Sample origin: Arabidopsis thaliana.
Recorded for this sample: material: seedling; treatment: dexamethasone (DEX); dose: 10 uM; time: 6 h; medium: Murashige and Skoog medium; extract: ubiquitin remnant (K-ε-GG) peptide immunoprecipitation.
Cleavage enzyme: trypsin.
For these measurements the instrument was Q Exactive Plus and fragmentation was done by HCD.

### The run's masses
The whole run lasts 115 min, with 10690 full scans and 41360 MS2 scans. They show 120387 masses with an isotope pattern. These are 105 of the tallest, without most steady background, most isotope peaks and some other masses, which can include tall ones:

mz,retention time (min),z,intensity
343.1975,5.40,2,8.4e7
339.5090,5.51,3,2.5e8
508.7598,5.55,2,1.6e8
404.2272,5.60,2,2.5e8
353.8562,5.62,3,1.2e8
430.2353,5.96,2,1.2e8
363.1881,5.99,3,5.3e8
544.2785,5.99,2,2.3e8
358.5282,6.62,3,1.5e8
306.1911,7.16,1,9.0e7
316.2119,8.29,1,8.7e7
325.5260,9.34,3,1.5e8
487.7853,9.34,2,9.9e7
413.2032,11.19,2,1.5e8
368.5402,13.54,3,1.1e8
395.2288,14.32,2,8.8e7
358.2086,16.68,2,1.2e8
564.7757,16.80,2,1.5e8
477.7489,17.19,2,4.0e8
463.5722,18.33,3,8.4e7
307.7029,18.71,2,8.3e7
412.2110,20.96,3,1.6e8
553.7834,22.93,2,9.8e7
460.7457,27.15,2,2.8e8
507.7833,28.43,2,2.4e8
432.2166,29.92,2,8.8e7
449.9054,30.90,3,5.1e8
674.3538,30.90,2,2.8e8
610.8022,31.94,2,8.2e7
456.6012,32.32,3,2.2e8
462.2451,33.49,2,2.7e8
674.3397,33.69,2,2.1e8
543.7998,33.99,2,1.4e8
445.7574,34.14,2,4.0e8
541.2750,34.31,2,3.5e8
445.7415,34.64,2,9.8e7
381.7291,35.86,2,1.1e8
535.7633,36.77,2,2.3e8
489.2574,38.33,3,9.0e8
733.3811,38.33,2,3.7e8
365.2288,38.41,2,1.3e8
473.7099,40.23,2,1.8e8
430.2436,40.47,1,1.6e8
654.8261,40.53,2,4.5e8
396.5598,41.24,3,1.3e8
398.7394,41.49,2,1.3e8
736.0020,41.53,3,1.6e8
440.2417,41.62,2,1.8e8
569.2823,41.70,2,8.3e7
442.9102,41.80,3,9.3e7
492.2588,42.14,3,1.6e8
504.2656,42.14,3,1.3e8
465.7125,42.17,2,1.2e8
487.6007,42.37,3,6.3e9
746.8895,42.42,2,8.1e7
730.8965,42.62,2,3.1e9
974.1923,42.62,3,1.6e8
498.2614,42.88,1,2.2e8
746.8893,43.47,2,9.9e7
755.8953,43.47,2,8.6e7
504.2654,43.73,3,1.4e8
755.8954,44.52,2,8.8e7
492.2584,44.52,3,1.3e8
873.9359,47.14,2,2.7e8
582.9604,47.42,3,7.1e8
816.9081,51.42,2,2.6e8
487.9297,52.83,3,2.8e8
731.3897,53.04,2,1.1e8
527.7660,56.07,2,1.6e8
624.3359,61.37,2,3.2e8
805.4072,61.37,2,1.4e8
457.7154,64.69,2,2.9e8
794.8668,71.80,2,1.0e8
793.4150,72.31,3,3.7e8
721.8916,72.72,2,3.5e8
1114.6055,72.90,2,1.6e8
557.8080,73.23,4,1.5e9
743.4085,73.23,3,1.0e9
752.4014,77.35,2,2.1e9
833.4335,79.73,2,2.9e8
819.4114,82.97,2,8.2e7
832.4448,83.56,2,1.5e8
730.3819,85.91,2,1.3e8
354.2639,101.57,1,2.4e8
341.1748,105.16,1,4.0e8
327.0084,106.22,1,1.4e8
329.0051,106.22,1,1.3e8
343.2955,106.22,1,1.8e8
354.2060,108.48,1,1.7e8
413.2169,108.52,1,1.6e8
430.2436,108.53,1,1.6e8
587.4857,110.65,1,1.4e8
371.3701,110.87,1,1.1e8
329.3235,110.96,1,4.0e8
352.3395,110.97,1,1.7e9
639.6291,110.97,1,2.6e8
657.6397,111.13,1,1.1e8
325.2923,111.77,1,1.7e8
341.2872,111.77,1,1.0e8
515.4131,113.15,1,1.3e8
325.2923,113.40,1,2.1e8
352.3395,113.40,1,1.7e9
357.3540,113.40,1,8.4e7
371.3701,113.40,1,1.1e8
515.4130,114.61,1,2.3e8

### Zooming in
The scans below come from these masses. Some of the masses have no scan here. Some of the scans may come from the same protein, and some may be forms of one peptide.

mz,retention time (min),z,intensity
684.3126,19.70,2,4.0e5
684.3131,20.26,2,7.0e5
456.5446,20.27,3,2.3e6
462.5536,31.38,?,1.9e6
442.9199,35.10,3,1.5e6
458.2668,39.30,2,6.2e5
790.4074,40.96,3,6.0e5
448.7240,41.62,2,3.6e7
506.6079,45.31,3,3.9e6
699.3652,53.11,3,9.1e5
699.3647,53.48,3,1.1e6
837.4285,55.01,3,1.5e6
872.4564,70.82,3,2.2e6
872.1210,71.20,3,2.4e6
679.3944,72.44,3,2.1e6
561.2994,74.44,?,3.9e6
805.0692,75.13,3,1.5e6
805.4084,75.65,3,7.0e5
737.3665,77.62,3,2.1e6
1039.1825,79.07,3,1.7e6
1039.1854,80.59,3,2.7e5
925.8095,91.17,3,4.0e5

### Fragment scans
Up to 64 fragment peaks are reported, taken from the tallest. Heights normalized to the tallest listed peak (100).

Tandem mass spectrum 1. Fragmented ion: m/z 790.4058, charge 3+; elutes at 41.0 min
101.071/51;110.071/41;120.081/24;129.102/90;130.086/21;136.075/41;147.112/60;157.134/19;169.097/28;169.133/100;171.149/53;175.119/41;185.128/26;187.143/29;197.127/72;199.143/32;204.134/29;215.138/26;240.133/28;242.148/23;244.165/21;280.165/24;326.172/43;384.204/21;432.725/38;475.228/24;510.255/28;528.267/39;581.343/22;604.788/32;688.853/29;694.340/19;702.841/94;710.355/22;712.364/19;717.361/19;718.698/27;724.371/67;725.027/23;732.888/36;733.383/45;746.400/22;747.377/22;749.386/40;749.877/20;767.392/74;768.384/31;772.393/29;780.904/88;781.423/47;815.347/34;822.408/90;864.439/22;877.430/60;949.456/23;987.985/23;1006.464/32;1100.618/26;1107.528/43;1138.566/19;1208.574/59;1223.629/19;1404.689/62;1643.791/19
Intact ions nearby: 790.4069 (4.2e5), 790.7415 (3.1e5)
Matched peaks: 147.11 -> y1 | 877.43 -> y6 | 1006.46 -> y7 | 1107.53 -> y8 | 1208.57 -> y9 | 604.79 -> y9++ | 1404.69 -> y11 | 702.84 -> y11++ | 1643.79 -> y14 | 822.41 -> y14++ | 987.99 -> y17++ | 199.14 -> b2 | 129.10 -> y1-H2O | 130.09 -> y1-NH3 | 694.34 -> y11-NH3++ | 171.15 -> a2 | 240.13 -> int PAA | 326.17 -> int PVE | 528.27 -> int PVETT
Candidates, best first:
* VVPVETTPAAPVTTETK[+114.0429]EEEK | good
Source protein: Patellin-2 (PATL2, Q56ZI2)

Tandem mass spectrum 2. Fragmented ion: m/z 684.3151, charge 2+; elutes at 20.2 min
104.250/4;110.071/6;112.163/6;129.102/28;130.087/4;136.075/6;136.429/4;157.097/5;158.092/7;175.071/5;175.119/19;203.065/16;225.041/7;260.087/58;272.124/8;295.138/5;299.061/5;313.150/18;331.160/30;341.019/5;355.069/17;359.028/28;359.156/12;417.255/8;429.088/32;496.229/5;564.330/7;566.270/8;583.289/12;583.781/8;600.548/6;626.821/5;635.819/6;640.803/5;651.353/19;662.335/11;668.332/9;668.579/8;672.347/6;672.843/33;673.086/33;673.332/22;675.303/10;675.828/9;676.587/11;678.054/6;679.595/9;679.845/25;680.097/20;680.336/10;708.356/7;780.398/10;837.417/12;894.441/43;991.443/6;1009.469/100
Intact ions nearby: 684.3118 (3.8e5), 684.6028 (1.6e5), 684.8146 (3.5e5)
Matched peaks: 175.12 -> y1 | 417.26 -> y2 | 564.33 -> y3 | 651.35 -> y4 | 780.40 -> y5 | 837.42 -> y6 | 894.44 -> y7 | 1009.47 -> y8 | 583.29 -> y10++ | 640.80 -> y11++ | 203.07 -> b2 | 260.09 -> b3 | 359.16 -> b4 | 158.09 -> y1-NH3 | 991.44 -> y8-H2O | 496.23 -> y8-H2O++ | 175.07 -> a2 | 331.16 -> a4 | 675.30 -> p-H2O++ | 129.10 -> int GV-CO | 157.10 -> int GV | 272.12 -> int DGV
Candidates, best first:
* SDGVDGGESFK[+114.0429]R | firm
Source protein: Polyadenylate-binding protein-interacting protein 11 (CID11, Q9LPI5)

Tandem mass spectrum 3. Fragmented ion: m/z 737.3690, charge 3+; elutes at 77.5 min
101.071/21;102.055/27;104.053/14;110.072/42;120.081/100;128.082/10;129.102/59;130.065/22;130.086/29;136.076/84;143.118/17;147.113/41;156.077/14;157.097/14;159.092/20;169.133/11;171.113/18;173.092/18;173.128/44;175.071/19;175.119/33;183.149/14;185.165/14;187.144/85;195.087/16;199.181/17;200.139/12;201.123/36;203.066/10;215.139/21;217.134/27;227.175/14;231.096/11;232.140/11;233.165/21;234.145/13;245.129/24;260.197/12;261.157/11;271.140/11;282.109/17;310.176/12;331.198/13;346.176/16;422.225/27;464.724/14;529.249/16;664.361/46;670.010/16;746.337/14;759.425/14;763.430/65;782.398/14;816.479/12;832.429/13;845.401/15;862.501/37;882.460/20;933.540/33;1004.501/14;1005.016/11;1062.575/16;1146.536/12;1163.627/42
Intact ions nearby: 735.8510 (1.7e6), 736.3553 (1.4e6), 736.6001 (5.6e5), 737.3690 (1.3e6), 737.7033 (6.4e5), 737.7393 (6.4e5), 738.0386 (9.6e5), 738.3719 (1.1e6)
Matched peaks: 147.11 -> y1 | 234.15 -> y2 | 422.23 -> y4 | 664.36 -> y5 | 763.43 -> y6 | 862.50 -> y7 | 933.54 -> y8 | 1062.58 -> y9 | 1163.63 -> y10 | 782.40 -> y14++ | 882.46 -> y16++ | 670.01 -> y18+++ | 203.07 -> b2 | 129.10 -> y1-H2O | 130.09 -> y1-NH3 | 159.09 -> y3-H2O++ | 282.11 -> b3-H2O | 175.07 -> a2 | 346.18 -> int PFT | 102.06 -> immonium E | 120.08 -> immonium F
Candidates, best first:
* DSPFTVEDGVTEAVVK[+114.0429]STSK | firm
Source protein: Patellin-2 (PATL2, Q56ZI2)

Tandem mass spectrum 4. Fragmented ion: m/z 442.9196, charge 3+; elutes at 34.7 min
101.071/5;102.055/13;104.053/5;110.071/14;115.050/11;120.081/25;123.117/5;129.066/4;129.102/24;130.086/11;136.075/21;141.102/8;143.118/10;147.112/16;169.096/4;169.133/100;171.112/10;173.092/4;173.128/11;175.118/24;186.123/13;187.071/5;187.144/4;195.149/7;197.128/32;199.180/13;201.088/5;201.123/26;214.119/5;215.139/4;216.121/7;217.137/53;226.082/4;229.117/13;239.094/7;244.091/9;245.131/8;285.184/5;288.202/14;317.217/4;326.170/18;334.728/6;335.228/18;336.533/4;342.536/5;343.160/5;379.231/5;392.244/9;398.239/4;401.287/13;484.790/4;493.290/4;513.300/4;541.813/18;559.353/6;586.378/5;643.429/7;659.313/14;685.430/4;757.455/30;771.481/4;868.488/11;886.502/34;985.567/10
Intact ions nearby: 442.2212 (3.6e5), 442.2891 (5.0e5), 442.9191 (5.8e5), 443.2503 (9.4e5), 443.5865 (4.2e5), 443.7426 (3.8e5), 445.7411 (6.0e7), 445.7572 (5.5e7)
Matched peaks: 147.11 -> y1 | 317.22 -> y3 | 559.35 -> y4 | 757.46 -> y6 | 379.23 -> y6++ | 886.50 -> y7 | 985.57 -> y8 | 493.29 -> y8++ | 541.81 -> y9++ | 245.13 -> b2 | 129.10 -> y1-H2O | 130.09 -> y1-NH3 | 868.49 -> y7-H2O | 217.14 -> a2 | 326.17 -> int PVE | 102.06 -> immonium E | 104.05 -> immonium M
Candidates, best first:
* IMPVEPTK[+114.0429]GIK | firm
Source protein: Galactolipid galactosyltransferase SFR2, chloroplastic (SFR2, Q93Y07)

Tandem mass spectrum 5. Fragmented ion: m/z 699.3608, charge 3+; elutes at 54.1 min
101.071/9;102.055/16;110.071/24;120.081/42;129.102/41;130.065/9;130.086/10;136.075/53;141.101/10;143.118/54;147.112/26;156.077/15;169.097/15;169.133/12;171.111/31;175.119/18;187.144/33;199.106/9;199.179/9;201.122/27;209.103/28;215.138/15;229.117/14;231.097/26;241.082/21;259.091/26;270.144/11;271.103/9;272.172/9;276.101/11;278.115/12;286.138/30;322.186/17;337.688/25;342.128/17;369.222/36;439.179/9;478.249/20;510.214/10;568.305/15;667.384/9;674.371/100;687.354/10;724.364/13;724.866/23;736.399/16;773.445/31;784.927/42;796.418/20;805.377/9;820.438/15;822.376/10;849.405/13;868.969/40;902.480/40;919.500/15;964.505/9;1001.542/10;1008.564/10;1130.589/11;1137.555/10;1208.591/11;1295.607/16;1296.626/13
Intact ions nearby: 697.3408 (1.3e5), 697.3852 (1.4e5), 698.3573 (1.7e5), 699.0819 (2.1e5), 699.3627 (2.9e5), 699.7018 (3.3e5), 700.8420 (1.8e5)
Matched peaks: 147.11 -> y1 | 478.25 -> y4 | 674.37 -> y6 | 337.69 -> y6++ | 773.45 -> y7 | 902.48 -> y8 | 1001.54 -> y9 | 1130.59 -> y10 | 736.40 -> y12++ | 784.93 -> y13++ | 820.44 -> y14++ | 868.97 -> y15++ | 919.50 -> y16++ | 259.09 -> b2 | 129.10 -> y1-H2O | 130.09 -> y1-NH3 | 241.08 -> b2-H2O | 342.13 -> b3-H2O | 439.18 -> b4-H2O | 510.21 -> b5-H2O | 102.06 -> a1 | 231.10 -> a2 | 141.10 -> int PA-CO | 169.10 -> int PA | 171.11 -> int TP-CO | 199.11 -> int TP | 201.12 -> int VT | 229.12 -> int EV | 270.14 -> int TPA | 568.31 -> int PVK[+114.0429]E | 796.42 -> int PVK[+114.0429]EVE
Candidates, best first:
* EETPAPVK[+114.0429]EVEVPVTTEK | firm
Source protein: Patellin-2 (PATL2, Q56ZI2)

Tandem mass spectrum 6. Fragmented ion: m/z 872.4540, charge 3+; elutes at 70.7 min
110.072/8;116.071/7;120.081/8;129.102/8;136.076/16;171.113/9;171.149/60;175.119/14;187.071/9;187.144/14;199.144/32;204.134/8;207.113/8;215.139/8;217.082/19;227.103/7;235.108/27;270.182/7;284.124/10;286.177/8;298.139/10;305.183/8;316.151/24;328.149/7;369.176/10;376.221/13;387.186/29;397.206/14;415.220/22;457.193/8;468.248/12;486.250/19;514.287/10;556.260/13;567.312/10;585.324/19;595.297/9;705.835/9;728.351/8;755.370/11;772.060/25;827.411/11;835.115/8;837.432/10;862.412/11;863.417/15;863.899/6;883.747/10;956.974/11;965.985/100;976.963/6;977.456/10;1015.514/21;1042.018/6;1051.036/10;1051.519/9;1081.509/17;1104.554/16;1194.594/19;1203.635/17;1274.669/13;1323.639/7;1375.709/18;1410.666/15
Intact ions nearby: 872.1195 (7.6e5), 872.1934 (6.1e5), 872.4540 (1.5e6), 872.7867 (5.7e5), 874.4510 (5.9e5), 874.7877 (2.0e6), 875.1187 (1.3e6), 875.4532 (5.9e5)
Matched peaks: 204.13 -> y2 | 305.18 -> y3 | 376.22 -> y4 | 862.41 -> y8 | 1104.55 -> y9 | 1203.64 -> y10 | 1274.67 -> y11 | 1375.71 -> y12 | 965.99 -> y17++ | 1015.51 -> y18++ | 1051.04 -> y19++ | 199.14 -> b2 | 286.18 -> b3 | 415.22 -> b4 | 514.29 -> b5 | 585.32 -> b6 | 129.10 -> y1-H2O | 956.97 -> y17-H2O++ | 397.21 -> b4-H2O | 567.31 -> b6-H2O | 171.15 -> a2 | 171.11 -> int VA | 217.08 -> int SE | 227.10 -> int PE | 270.18 -> int VAV | 298.14 -> int VSE-H2O | 316.15 -> int VSE | 328.15 -> int PET | 387.19 -> int SEVA | 457.19 -> int PETE | 556.26 -> int PETEV | 863.42 -> y8 iso1
Candidates, best first:
* VVSEVAVPETEVTAVK[+114.0429]EEEVATGK as its M+1 isotope | firm
Source protein: Patellin-2 (PATL2, Q56ZI2)

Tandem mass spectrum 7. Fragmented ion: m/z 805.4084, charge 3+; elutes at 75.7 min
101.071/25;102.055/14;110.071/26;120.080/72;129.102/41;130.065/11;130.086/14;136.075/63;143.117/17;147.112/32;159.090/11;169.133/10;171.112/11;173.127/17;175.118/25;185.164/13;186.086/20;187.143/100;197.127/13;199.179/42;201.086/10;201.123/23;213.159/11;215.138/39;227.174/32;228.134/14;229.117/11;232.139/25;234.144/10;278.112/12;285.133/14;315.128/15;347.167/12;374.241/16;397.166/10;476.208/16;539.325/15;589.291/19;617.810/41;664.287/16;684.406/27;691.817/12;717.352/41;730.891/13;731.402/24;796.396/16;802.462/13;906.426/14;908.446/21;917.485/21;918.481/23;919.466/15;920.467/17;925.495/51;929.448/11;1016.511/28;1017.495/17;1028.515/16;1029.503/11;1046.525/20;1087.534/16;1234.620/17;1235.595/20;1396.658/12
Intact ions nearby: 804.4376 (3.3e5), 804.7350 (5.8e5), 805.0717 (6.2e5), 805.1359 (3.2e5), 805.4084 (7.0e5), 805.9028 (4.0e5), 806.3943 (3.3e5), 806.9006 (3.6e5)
Matched peaks: 147.11 -> y1 | 173.13 -> y3++ | 802.46 -> y8 | 917.49 -> y9 | 1046.53 -> y10 | 278.11 -> b3 | 129.10 -> y1-H2O | 130.09 -> y1-NH3 | 1028.52 -> y10-H2O | 1029.50 -> y10-NH3 | 1087.53 -> y20-H2O++ | 228.13 -> int GGL | 102.06 -> immonium E | 120.08 -> immonium F | 136.08 -> immonium Y | 918.48 -> y9 iso1
Candidates, best first:
* YGGLSK[+114.0429]DSPFTVEDGVTEAVVK as its M+2 isotope | good
Source protein: Patellin-2 (PATL2, Q56ZI2)

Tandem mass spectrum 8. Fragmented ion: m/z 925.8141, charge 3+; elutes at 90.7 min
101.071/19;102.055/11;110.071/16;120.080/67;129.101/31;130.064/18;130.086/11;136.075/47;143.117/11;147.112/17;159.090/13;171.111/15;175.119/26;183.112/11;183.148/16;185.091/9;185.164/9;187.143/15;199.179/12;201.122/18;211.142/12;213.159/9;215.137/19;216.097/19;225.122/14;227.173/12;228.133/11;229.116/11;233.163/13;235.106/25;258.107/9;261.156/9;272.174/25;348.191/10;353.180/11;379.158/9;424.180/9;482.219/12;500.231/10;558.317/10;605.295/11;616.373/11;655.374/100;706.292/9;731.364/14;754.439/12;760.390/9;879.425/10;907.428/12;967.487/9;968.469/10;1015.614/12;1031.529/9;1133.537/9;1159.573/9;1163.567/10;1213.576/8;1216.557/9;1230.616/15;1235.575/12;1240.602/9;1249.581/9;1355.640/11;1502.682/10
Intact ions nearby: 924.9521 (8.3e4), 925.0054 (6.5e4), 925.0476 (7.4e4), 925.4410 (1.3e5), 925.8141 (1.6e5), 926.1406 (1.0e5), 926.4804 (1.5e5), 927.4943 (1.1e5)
Matched peaks: 147.11 -> y1 | 261.16 -> y2 | 558.32 -> y5 | 655.37 -> y6 | 754.44 -> y7 | 1159.57 -> y10 | 1230.62 -> y11 | 500.23 -> b4 | 760.39 -> b6 | 129.10 -> y1-H2O | 130.09 -> y1-NH3 | 225.12 -> b2-H2O | 353.18 -> b3-H2O | 482.22 -> b4-H2O | 102.06 -> a1 | 215.14 -> a2 | 348.19 -> int LFS | 101.07 -> immonium Q | 120.08 -> immonium F
Candidates, best first:
* ELQELFSK[+114.0429]LNPMAEEFVPPSLNK as its M+1 isotope | good
Source protein: Polyadenylate-binding protein-interacting protein 11 (CID11, Q9LPI5)

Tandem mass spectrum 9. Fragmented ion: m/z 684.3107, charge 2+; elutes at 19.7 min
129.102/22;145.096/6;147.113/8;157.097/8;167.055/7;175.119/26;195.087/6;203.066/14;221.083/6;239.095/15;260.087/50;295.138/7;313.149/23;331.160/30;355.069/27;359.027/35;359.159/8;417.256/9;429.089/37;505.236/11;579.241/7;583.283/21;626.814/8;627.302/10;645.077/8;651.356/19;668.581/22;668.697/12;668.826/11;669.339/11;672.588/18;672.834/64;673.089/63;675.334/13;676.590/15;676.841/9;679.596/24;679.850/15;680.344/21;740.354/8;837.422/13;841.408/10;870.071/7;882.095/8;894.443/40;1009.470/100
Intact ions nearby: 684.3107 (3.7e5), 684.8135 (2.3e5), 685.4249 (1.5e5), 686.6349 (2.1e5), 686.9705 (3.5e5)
Same precursor as scan 2. The peaks in common include that scan's b4, y1, y2, y4, y6, y7, y8 and y10++.
Matched peaks: 175.12 -> y1 | 417.26 -> y2 | 651.36 -> y4 | 837.42 -> y6 | 894.44 -> y7 | 1009.47 -> y8 | 505.24 -> y8++ | 583.28 -> y10++ | 203.07 -> b2 | 260.09 -> b3 | 359.16 -> b4 | 331.16 -> a4
Candidates, best first:
* SDGVDGGESFK[+114.0429]R | firm
Source protein: Polyadenylate-binding protein-interacting protein 11 (CID11, Q9LPI5)

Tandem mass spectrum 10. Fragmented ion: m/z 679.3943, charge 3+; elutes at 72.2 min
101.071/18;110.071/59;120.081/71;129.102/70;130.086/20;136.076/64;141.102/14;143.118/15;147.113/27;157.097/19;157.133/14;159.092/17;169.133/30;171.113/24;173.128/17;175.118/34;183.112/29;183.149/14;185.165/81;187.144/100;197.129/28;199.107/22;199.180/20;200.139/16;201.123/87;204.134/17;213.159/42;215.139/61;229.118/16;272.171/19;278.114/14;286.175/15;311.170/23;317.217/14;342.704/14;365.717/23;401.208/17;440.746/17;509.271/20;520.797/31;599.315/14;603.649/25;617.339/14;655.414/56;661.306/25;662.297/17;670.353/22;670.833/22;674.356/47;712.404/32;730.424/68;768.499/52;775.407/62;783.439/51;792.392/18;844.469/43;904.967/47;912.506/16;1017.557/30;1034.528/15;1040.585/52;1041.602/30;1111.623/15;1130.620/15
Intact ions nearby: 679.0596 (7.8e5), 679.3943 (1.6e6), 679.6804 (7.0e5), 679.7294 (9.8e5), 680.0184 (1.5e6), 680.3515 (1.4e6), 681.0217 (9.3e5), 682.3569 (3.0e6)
Matched peaks: 175.12 -> y1 | 272.17 -> y2 | 730.42 -> y6 | 365.72 -> y6++ | 844.47 -> y7 | 1040.59 -> y9 | 520.80 -> y9++ | 1111.62 -> y10 | 213.16 -> b2 | 185.17 -> a2 | 286.18 -> int TAI | 311.17 -> int PVN | 509.27 -> int PVNPT | 599.32 -> int PSK[+114.0429]TA | 120.08 -> immonium F
Candidates, best first:
* VLPSK[+114.0429]TAIAPVNPTFLPR as its M+1 isotope | good
Source protein: Polyadenylate-binding protein-interacting protein 11 (CID11, Q9LPI5) (or a close relative)

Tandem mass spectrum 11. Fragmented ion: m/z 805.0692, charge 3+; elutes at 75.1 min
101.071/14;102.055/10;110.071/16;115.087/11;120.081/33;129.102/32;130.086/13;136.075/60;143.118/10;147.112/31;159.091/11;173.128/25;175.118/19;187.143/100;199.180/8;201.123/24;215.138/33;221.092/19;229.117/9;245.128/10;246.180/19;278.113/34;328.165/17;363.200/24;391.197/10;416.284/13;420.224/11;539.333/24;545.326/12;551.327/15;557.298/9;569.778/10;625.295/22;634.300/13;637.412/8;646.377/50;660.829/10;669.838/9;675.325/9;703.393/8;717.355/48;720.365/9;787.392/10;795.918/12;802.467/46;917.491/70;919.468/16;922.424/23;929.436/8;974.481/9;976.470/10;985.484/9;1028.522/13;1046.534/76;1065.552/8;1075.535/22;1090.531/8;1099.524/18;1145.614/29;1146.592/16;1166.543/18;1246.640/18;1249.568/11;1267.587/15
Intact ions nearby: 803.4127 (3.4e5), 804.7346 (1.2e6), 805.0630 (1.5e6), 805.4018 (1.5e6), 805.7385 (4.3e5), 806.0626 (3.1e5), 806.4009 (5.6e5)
Matched peaks: 147.11 -> y1 | 246.18 -> y2 | 173.13 -> y3++ | 416.28 -> y4 | 545.33 -> y5 | 646.38 -> y6 | 802.47 -> y8 | 917.49 -> y9 | 1046.53 -> y10 | 1246.64 -> y12 | 221.09 -> b2 | 278.11 -> b3 | 391.20 -> b4 | 720.37 -> b6 | 922.42 -> b8 | 1166.54 -> b10 | 1267.59 -> b11 | 634.30 -> b11++ | 129.10 -> y1-H2O | 130.09 -> y1-NH3 | 1028.52 -> y10-H2O | 625.30 -> b11-H2O++ | 675.33 -> b12-NH3++ | 363.20 -> a4 | 201.12 -> int LS | 229.12 -> int VE | 245.13 -> int PF | 102.06 -> immonium E | 120.08 -> immonium F | 136.08 -> immonium Y
Candidates, best first:
* YGGLSK[+114.0429]DSPFTVEDGVTEAVVK as its M+1 isotope | firm
Source protein: Patellin-2 (PATL2, Q56ZI2)

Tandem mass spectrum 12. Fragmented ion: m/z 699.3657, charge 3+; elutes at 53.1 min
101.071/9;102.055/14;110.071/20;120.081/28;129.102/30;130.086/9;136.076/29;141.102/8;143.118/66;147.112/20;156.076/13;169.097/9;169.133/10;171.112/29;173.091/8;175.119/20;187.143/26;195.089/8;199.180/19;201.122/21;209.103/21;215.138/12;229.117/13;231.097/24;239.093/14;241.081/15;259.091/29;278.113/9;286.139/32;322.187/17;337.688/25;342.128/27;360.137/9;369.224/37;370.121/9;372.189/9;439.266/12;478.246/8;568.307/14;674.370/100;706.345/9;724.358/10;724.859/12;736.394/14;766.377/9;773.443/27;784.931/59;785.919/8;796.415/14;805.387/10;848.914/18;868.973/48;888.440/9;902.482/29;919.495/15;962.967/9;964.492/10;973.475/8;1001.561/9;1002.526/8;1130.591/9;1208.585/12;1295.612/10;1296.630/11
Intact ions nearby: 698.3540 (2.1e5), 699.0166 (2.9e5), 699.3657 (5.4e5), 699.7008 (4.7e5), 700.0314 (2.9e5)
The same precursor as scan 5. Shared peaks include scan 5's y7, y8, y9, y10, y12++, y13++, y15++ and y16++.
Matched peaks: 147.11 -> y1 | 478.25 -> y4 | 674.37 -> y6 | 337.69 -> y6++ | 773.44 -> y7 | 902.48 -> y8 | 1001.56 -> y9 | 1130.59 -> y10 | 736.39 -> y12++ | 784.93 -> y13++ | 868.97 -> y15++ | 919.50 -> y16++ | 259.09 -> b2 | 360.14 -> b3 | 724.36 -> b7 | 129.10 -> y1-H2O | 130.09 -> y1-NH3 | 241.08 -> b2-H2O | 342.13 -> b3-H2O | 706.35 -> b7-H2O | 102.06 -> a1 | 231.10 -> a2 | 141.10 -> int PA-CO | 169.10 -> int PA | 201.12 -> int VT | 229.12 -> int EV | 372.19 -> int K[+114.0429]E | 439.27 -> int PVK[+114.0429] | 568.31 -> int PVK[+114.0429]E | 796.42 -> int PVK[+114.0429]EVE
Candidates, best first:
* EETPAPVK[+114.0429]EVEVPVTTEK | firm
Source protein: Patellin-2 (PATL2, Q56ZI2)

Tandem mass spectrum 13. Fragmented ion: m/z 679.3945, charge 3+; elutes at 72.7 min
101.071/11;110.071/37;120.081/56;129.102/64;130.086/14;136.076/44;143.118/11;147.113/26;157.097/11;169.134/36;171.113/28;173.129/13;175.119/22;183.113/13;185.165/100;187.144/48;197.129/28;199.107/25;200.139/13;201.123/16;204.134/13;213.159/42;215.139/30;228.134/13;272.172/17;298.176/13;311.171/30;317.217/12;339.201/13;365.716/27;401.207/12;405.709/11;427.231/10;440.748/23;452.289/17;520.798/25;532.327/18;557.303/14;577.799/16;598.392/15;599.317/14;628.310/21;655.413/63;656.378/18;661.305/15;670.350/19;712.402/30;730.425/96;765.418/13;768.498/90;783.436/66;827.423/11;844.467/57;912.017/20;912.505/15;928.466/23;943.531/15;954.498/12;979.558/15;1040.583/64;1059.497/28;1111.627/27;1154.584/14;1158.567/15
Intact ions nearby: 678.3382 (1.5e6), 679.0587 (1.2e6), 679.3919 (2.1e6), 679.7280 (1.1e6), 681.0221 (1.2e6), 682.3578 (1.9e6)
Matched peaks: 175.12 -> y1 | 272.17 -> y2 | 532.33 -> y4 | 730.43 -> y6 | 365.72 -> y6++ | 844.47 -> y7 | 943.53 -> y8 | 1040.58 -> y9 | 520.80 -> y9++ | 1111.63 -> y10 | 912.02 -> y16++ | 213.16 -> b2 | 185.17 -> a2 | 298.18 -> int LPS | 311.17 -> int PVN | 427.23 -> int PSK[+114.0429] | 599.32 -> int PSK[+114.0429]TA | 712.40 -> int PSK[+114.0429]TAI | 120.08 -> immonium F
Candidates, best first:
* VLPSK[+114.0429]TAIAPVNPTFLPR as its M+1 isotope | firm
Source protein: Polyadenylate-binding protein-interacting protein 11 (CID11, Q9LPI5) (or a close relative)

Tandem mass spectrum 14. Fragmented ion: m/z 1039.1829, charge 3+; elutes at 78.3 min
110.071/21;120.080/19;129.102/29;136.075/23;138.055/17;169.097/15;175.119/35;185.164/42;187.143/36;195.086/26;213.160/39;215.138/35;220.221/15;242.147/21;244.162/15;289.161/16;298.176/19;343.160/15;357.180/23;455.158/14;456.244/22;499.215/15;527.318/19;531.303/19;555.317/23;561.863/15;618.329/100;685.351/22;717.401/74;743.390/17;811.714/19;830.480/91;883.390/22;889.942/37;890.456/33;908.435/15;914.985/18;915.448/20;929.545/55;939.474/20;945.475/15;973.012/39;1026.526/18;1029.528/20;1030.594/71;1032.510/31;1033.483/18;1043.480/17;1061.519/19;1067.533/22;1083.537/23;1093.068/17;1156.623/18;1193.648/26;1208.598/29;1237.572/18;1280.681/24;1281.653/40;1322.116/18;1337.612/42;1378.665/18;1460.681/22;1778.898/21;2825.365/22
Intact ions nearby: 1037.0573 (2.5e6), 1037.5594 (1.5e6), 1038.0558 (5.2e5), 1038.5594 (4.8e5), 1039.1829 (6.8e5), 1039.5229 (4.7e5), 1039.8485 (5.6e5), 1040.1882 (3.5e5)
Matched peaks: 175.12 -> y1 | 289.16 -> y2 | 531.30 -> y3 | 618.33 -> y4 | 717.40 -> y5 | 830.48 -> y6 | 929.55 -> y7 | 1030.59 -> y8 | 1193.65 -> y9 | 1280.68 -> y10 | 1778.90 -> y15 | 889.94 -> y15++ | 213.16 -> b2 | 456.24 -> b5 | 555.32 -> b6 | 1061.52 -> b11 | 1208.60 -> b12 | 1337.61 -> b13 | 945.48 -> y16-H2O++ | 1083.54 -> y18-NH3++ | 1322.12 -> y23-NH3++ | 915.45 -> b10-H2O | 185.16 -> a2 | 527.32 -> a6 | 242.15 -> int LGA | 343.16 -> int GADV | 499.22 -> int PSNEA | 120.08 -> immonium F | 136.08 -> immonium Y
Candidates, best first:
* VLGADVSYGAQFEPSNEASYTVIVSK[+114.0429]NR | firm
Source protein: Patellin-2 (PATL2, Q56ZI2)

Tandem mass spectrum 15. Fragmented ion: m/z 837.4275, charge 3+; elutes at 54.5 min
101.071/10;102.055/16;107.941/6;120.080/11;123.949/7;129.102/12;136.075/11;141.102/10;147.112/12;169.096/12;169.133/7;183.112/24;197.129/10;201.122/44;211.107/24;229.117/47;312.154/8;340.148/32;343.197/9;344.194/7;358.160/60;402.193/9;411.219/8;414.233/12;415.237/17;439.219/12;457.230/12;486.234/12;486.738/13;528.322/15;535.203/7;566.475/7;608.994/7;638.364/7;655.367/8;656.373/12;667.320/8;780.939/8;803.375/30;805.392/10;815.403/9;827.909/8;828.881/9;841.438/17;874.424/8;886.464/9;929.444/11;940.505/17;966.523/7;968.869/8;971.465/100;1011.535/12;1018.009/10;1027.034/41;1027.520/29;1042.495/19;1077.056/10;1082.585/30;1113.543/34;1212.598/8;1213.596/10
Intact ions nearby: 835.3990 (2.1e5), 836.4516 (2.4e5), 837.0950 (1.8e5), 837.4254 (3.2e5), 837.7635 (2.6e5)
Matched peaks: 147.11 -> y1 | 803.38 -> y7 | 402.19 -> y7++ | 874.42 -> y8 | 971.47 -> y9 | 486.23 -> y9++ | 1042.50 -> y10 | 1113.54 -> y11 | 1212.60 -> y12 | 827.91 -> y15++ | 1027.03 -> y19++ | 229.12 -> b2 | 358.16 -> b3 | 457.23 -> b4 | 129.10 -> y1-H2O | 1018.01 -> y19-H2O++ | 211.11 -> b2-H2O | 340.15 -> b3-H2O | 439.22 -> b4-H2O | 102.06 -> a1 | 201.12 -> a2 | 141.10 -> int AP-CO | 169.10 -> int AP | 169.13 -> int VP-CO | 197.13 -> int VP | 486.74 -> y9++ iso1 | 1213.60 -> y12 iso1
Candidates, best first:
* EVEVPVTTEK[+114.0429]AVAAPAPEATEEK as its M+1 isotope | firm
Source protein: Patellin-2 (PATL2, Q56ZI2)

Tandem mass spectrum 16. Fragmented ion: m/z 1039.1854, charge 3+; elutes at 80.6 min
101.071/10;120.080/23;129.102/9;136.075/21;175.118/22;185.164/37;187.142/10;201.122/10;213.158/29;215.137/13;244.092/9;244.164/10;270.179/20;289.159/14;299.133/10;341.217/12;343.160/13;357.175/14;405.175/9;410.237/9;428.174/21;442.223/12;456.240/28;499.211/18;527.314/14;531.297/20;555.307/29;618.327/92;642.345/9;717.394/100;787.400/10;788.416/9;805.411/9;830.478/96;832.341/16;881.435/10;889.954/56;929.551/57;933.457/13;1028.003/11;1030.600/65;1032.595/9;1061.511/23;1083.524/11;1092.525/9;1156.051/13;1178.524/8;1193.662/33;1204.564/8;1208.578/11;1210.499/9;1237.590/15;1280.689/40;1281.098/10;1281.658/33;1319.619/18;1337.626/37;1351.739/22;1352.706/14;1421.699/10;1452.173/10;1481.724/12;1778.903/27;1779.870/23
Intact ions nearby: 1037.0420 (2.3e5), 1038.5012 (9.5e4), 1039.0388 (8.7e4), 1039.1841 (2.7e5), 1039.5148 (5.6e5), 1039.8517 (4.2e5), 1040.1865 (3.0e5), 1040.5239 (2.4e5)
Same precursor as scan 14, but 2 min later. The peaks in common include that scan's y5, y6, y7, y8, y9, y10, y15 and y15++.
Matched peaks: 175.12 -> y1 | 289.16 -> y2 | 531.30 -> y3 | 618.33 -> y4 | 717.39 -> y5 | 830.48 -> y6 | 929.55 -> y7 | 1030.60 -> y8 | 1193.66 -> y9 | 1280.69 -> y10 | 1351.74 -> y11 | 1778.90 -> y15 | 889.95 -> y15++ | 1028.00 -> y17++ | 1156.05 -> y20++ | 1237.59 -> y21++ | 1281.10 -> y22++ | 1452.17 -> y26++ | 213.16 -> b2 | 270.18 -> b3 | 341.22 -> b4 | 456.24 -> b5 | 555.31 -> b6 | 642.35 -> b7 | 805.41 -> b8 | 933.46 -> b10 | 1061.51 -> b11 | 1208.58 -> b12 | 1337.63 -> b13 | 881.44 -> y15-NH3++ | 1083.52 -> y18-NH3++ | 787.40 -> b8-H2O | 1319.62 -> b13-H2O | 185.16 -> a2 | 527.31 -> a6 | 201.12 -> int TV | 244.09 -> int NE | 299.13 -> int PSN | 343.16 -> int GADV | 357.18 -> int LGAD | 405.18 -> int QFE | 428.17 -> int EPSN | 499.21 -> int PSNEA | 101.07 -> immonium Q | 120.08 -> immonium F | 136.08 -> immonium Y
Candidates, best first:
* VLGADVSYGAQFEPSNEASYTVIVSK[+114.0429]NR | firm
Source protein: Patellin-2 (PATL2, Q56ZI2)

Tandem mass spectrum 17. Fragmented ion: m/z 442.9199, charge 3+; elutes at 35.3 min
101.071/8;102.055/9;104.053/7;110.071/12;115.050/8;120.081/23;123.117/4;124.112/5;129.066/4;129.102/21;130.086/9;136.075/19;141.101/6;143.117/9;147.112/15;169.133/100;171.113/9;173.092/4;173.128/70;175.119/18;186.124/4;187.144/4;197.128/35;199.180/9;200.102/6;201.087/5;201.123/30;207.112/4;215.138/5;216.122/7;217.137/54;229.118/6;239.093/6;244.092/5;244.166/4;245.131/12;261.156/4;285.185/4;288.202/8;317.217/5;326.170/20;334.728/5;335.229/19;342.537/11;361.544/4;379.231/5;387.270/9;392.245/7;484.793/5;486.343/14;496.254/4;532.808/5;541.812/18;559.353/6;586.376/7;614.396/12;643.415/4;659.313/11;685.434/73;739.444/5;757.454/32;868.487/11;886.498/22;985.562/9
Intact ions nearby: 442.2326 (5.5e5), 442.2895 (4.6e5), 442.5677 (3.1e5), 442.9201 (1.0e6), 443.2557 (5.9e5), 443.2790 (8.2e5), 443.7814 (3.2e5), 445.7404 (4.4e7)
The same precursor as scan 4. The peaks in common include scan 4's y1, y3, y4, y6, y6++, y7, y8 and y9++.
Matched peaks: 147.11 -> y1 | 317.22 -> y3 | 559.35 -> y4 | 757.45 -> y6 | 379.23 -> y6++ | 886.50 -> y7 | 985.56 -> y8 | 541.81 -> y9++ | 361.54 -> y9+++ | 245.13 -> b2 | 129.10 -> y1-H2O | 130.09 -> y1-NH3 | 739.44 -> y6-H2O | 868.49 -> y7-H2O | 532.81 -> y9-H2O++ | 217.14 -> a2 | 326.17 -> int PVE | 102.06 -> immonium E | 104.05 -> immonium M
Candidates, best first:
* IMPVEPTK[+114.0429]GIK | firm
Source protein: Galactolipid galactosyltransferase SFR2, chloroplastic (SFR2, Q93Y07)

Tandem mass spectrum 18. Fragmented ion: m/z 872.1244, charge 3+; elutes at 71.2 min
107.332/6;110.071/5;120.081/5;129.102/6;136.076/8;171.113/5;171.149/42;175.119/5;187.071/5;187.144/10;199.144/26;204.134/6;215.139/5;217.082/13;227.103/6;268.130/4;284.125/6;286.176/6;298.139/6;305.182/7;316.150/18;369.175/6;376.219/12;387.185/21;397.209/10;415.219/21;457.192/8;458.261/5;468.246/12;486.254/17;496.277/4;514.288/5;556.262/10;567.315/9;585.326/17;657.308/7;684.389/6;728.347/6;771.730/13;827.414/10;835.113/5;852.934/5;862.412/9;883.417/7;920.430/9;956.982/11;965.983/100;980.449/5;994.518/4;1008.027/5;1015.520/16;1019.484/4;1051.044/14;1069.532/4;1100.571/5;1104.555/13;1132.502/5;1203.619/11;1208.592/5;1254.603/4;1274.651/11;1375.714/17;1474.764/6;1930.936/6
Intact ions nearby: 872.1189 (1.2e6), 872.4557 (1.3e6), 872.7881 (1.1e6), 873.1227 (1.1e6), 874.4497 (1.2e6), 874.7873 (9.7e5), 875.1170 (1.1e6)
Matched peaks: 204.13 -> y2 | 305.18 -> y3 | 376.22 -> y4 | 862.41 -> y8 | 1104.56 -> y9 | 1203.62 -> y10 | 1274.65 -> y11 | 1375.71 -> y12 | 1474.76 -> y13 | 852.93 -> y15++ | 1930.94 -> y17 | 965.98 -> y17++ | 1015.52 -> y18++ | 1051.04 -> y19++ | 1100.57 -> y20++ | 1208.59 -> y22++ | 199.14 -> b2 | 286.18 -> b3 | 415.22 -> b4 | 514.29 -> b5 | 585.33 -> b6 | 684.39 -> b7 | 129.10 -> y1-H2O | 458.26 -> y5-NH3 | 956.98 -> y17-H2O++ | 397.21 -> b4-H2O | 496.28 -> b5-H2O | 567.32 -> b6-H2O | 171.15 -> a2 | 171.11 -> int VA | 217.08 -> int SE | 227.10 -> int PE | 298.14 -> int VSE-H2O | 316.15 -> int VSE | 387.19 -> int SEVA | 457.19 -> int PETE | 556.26 -> int PETEV | 657.31 -> int PETEVT
Candidates, best first:
* VVSEVAVPETEVTAVK[+114.0429]EEEVATGK | firm
Source protein: Patellin-2 (PATL2, Q56ZI2)

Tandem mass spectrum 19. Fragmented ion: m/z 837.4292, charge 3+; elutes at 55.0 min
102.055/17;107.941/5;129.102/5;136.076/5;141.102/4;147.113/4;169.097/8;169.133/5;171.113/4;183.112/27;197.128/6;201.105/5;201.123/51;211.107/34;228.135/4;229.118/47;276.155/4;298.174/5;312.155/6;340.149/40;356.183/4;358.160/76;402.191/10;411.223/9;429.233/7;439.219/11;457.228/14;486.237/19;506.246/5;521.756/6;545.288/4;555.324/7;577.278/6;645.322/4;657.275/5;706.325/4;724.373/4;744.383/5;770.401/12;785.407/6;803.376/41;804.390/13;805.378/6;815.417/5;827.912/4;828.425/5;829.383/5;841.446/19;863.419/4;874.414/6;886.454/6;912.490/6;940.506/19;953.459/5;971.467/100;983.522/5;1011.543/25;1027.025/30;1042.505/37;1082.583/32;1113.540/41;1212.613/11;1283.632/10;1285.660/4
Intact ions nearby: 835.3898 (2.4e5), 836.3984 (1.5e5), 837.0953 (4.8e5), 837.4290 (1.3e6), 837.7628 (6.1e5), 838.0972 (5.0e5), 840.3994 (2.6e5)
Matched peaks: 147.11 -> y1 | 276.16 -> y2 | 506.25 -> y4 | 577.28 -> y5 | 706.33 -> y6 | 803.38 -> y7 | 402.19 -> y7++ | 874.41 -> y8 | 971.47 -> y9 | 486.24 -> y9++ | 1042.51 -> y10 | 521.76 -> y10++ | 1113.54 -> y11 | 1212.61 -> y12 | 827.91 -> y15++ | 1027.03 -> y19++ | 229.12 -> b2 | 358.16 -> b3 | 457.23 -> b4 | 129.10 -> y1-H2O | 953.46 -> y9-H2O | 211.11 -> b2-H2O | 340.15 -> b3-H2O | 439.22 -> b4-H2O | 102.06 -> a1 | 201.12 -> a2 | 429.23 -> a4 | 141.10 -> int AP-CO | 169.10 -> int AP | 169.13 -> int VP-CO | 171.11 -> int AV | 197.13 -> int VP | 298.17 -> int PVT | 657.28 -> int PEATEE | 770.40 -> int PVTTEK[+114.0429]
Candidates, best first:
* EVEVPVTTEK[+114.0429]AVAAPAPEATEEK as its M+1 isotope | firm
Source protein: Patellin-2 (PATL2, Q56ZI2)

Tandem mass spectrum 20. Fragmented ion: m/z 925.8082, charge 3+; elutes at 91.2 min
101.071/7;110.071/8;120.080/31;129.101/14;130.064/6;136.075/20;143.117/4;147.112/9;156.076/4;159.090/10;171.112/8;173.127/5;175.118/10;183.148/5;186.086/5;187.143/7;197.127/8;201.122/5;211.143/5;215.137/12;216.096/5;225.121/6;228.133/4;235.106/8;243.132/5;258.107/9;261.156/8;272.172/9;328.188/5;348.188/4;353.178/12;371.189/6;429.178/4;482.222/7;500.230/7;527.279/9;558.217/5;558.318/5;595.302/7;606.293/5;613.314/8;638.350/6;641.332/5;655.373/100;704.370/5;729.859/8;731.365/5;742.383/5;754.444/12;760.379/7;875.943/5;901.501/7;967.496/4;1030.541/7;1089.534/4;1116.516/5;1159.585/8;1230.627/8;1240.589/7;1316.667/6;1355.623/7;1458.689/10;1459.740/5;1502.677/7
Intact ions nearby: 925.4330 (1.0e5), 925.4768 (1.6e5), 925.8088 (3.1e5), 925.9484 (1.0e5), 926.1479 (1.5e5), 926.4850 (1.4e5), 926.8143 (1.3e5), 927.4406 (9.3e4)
Matched peaks: 147.11 -> y1 | 261.16 -> y2 | 558.32 -> y5 | 655.37 -> y6 | 328.19 -> y6++ | 754.44 -> y7 | 901.50 -> y8 | 1030.54 -> y9 | 1159.59 -> y10 | 1230.63 -> y11 | 1458.69 -> y13 | 729.86 -> y13++ | 243.13 -> b2 | 371.19 -> b3 | 500.23 -> b4 | 613.31 -> b5 | 760.38 -> b6 | 1089.53 -> b8 | 1316.67 -> b10 | 129.10 -> y1-H2O | 638.35 -> y6-NH3 | 225.12 -> b2-H2O | 353.18 -> b3-H2O | 482.22 -> b4-H2O | 595.30 -> b5-H2O | 742.38 -> b6-H2O | 215.14 -> a2 | 173.13 -> int SL-CO | 197.13 -> int VP | 201.12 -> int SL | 228.13 -> int LN | 235.11 -> int FS | 258.11 -> int QE | 348.19 -> int LFS | 429.18 -> int PMAE | 558.22 -> int PMAEE | 101.07 -> immonium Q | 120.08 -> immonium F
Candidates, best first:
* ELQELFSK[+114.0429]LNPMAEEFVPPSLNK as its M+1 isotope | firm
Source protein: Polyadenylate-binding protein-interacting protein 11 (CID11, Q9LPI5)

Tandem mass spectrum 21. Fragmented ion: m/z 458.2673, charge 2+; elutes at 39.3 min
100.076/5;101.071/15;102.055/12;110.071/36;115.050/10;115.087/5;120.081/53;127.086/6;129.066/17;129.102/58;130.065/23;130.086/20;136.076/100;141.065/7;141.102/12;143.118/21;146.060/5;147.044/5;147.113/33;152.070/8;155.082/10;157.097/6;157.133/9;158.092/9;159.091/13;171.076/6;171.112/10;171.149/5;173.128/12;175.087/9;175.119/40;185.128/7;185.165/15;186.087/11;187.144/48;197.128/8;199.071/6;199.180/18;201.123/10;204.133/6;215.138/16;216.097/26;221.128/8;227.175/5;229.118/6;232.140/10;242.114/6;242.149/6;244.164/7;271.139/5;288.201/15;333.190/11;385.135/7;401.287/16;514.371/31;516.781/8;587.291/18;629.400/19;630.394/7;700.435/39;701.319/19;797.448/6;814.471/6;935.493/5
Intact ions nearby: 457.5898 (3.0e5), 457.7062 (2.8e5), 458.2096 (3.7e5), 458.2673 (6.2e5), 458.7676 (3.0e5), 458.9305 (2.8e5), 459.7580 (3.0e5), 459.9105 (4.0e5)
Matched peaks: 175.12 -> y1 | 288.20 -> y2 | 401.29 -> y3 | 514.37 -> y4 | 629.40 -> y5 | 700.44 -> y6 | 814.47 -> y7 | 216.10 -> b2 | 158.09 -> y1-NH3 | 797.45 -> y7-NH3 | 199.07 -> b2-NH3 | 385.14 -> b4-NH3
Candidates, best first:
* TNADLLIR | firm
Source protein: hypothetical protein (At1g03030, A0A654EBB4)

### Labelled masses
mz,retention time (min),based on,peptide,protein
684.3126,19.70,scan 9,SDGVDGGESFK[+114.0429]R,CID11
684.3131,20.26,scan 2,SDGVDGGESFK[+114.0429]R,CID11
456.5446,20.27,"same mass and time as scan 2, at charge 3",SDGVDGGESFK[+114.0429]R,CID11
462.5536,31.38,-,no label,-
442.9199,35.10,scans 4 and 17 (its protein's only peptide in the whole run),IMPVEPTK[+114.0429]GIK,SFR2 (rests on one peptide)
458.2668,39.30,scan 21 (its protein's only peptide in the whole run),TNADLLIR,hypothetical protein (A0A654EBB4) (rests on one peptide)
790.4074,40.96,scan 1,VVPVETTPAAPVTTETK[+114.0429]EEEK,PATL2
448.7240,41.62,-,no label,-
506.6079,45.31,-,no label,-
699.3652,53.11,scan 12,EETPAPVK[+114.0429]EVEVPVTTEK,PATL2
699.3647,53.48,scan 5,EETPAPVK[+114.0429]EVEVPVTTEK,PATL2
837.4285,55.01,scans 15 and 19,EVEVPVTTEK[+114.0429]AVAAPAPEATEEK as its M+1 isotope,PATL2
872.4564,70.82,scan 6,VVSEVAVPETEVTAVK[+114.0429]EEEVATGK as its M+1 isotope,PATL2
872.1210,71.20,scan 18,VVSEVAVPETEVTAVK[+114.0429]EEEVATGK,PATL2
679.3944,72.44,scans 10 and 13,VLPSK[+114.0429]TAIAPVNPTFLPR as its M+1 isotope,CID11 (or a close relative)
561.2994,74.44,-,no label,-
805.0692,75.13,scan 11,YGGLSK[+114.0429]DSPFTVEDGVTEAVVK as its M+1 isotope,PATL2
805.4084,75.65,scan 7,YGGLSK[+114.0429]DSPFTVEDGVTEAVVK as its M+2 isotope,PATL2
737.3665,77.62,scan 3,DSPFTVEDGVTEAVVK[+114.0429]STSK,PATL2
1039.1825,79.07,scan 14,VLGADVSYGAQFEPSNEASYTVIVSK[+114.0429]NR,PATL2
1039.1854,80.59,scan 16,VLGADVSYGAQFEPSNEASYTVIVSK[+114.0429]NR,PATL2
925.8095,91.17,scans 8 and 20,ELQELFSK[+114.0429]LNPMAEEFVPPSLNK as its M+1 isotope,CID11

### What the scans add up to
- Scans 1, 3, 5, 6, 7, 11, 12, 14, 15, 16, 18 and 19: 7 peptides of Patellin-2 (PATL2, Q56ZI2). These scans cover residues 18-72, 230-250, 568-593 and 612-639 of its 683 residues.
- Scans 2, 8, 9, 10, 13 and 20: 3 peptides of Polyadenylate-binding protein-interacting protein 11 (CID11, Q9LPI5). These scans cover residues 70-81, 85-107 and 243-260 of its 358 residues. 1 of the peptides could also come from a close relative.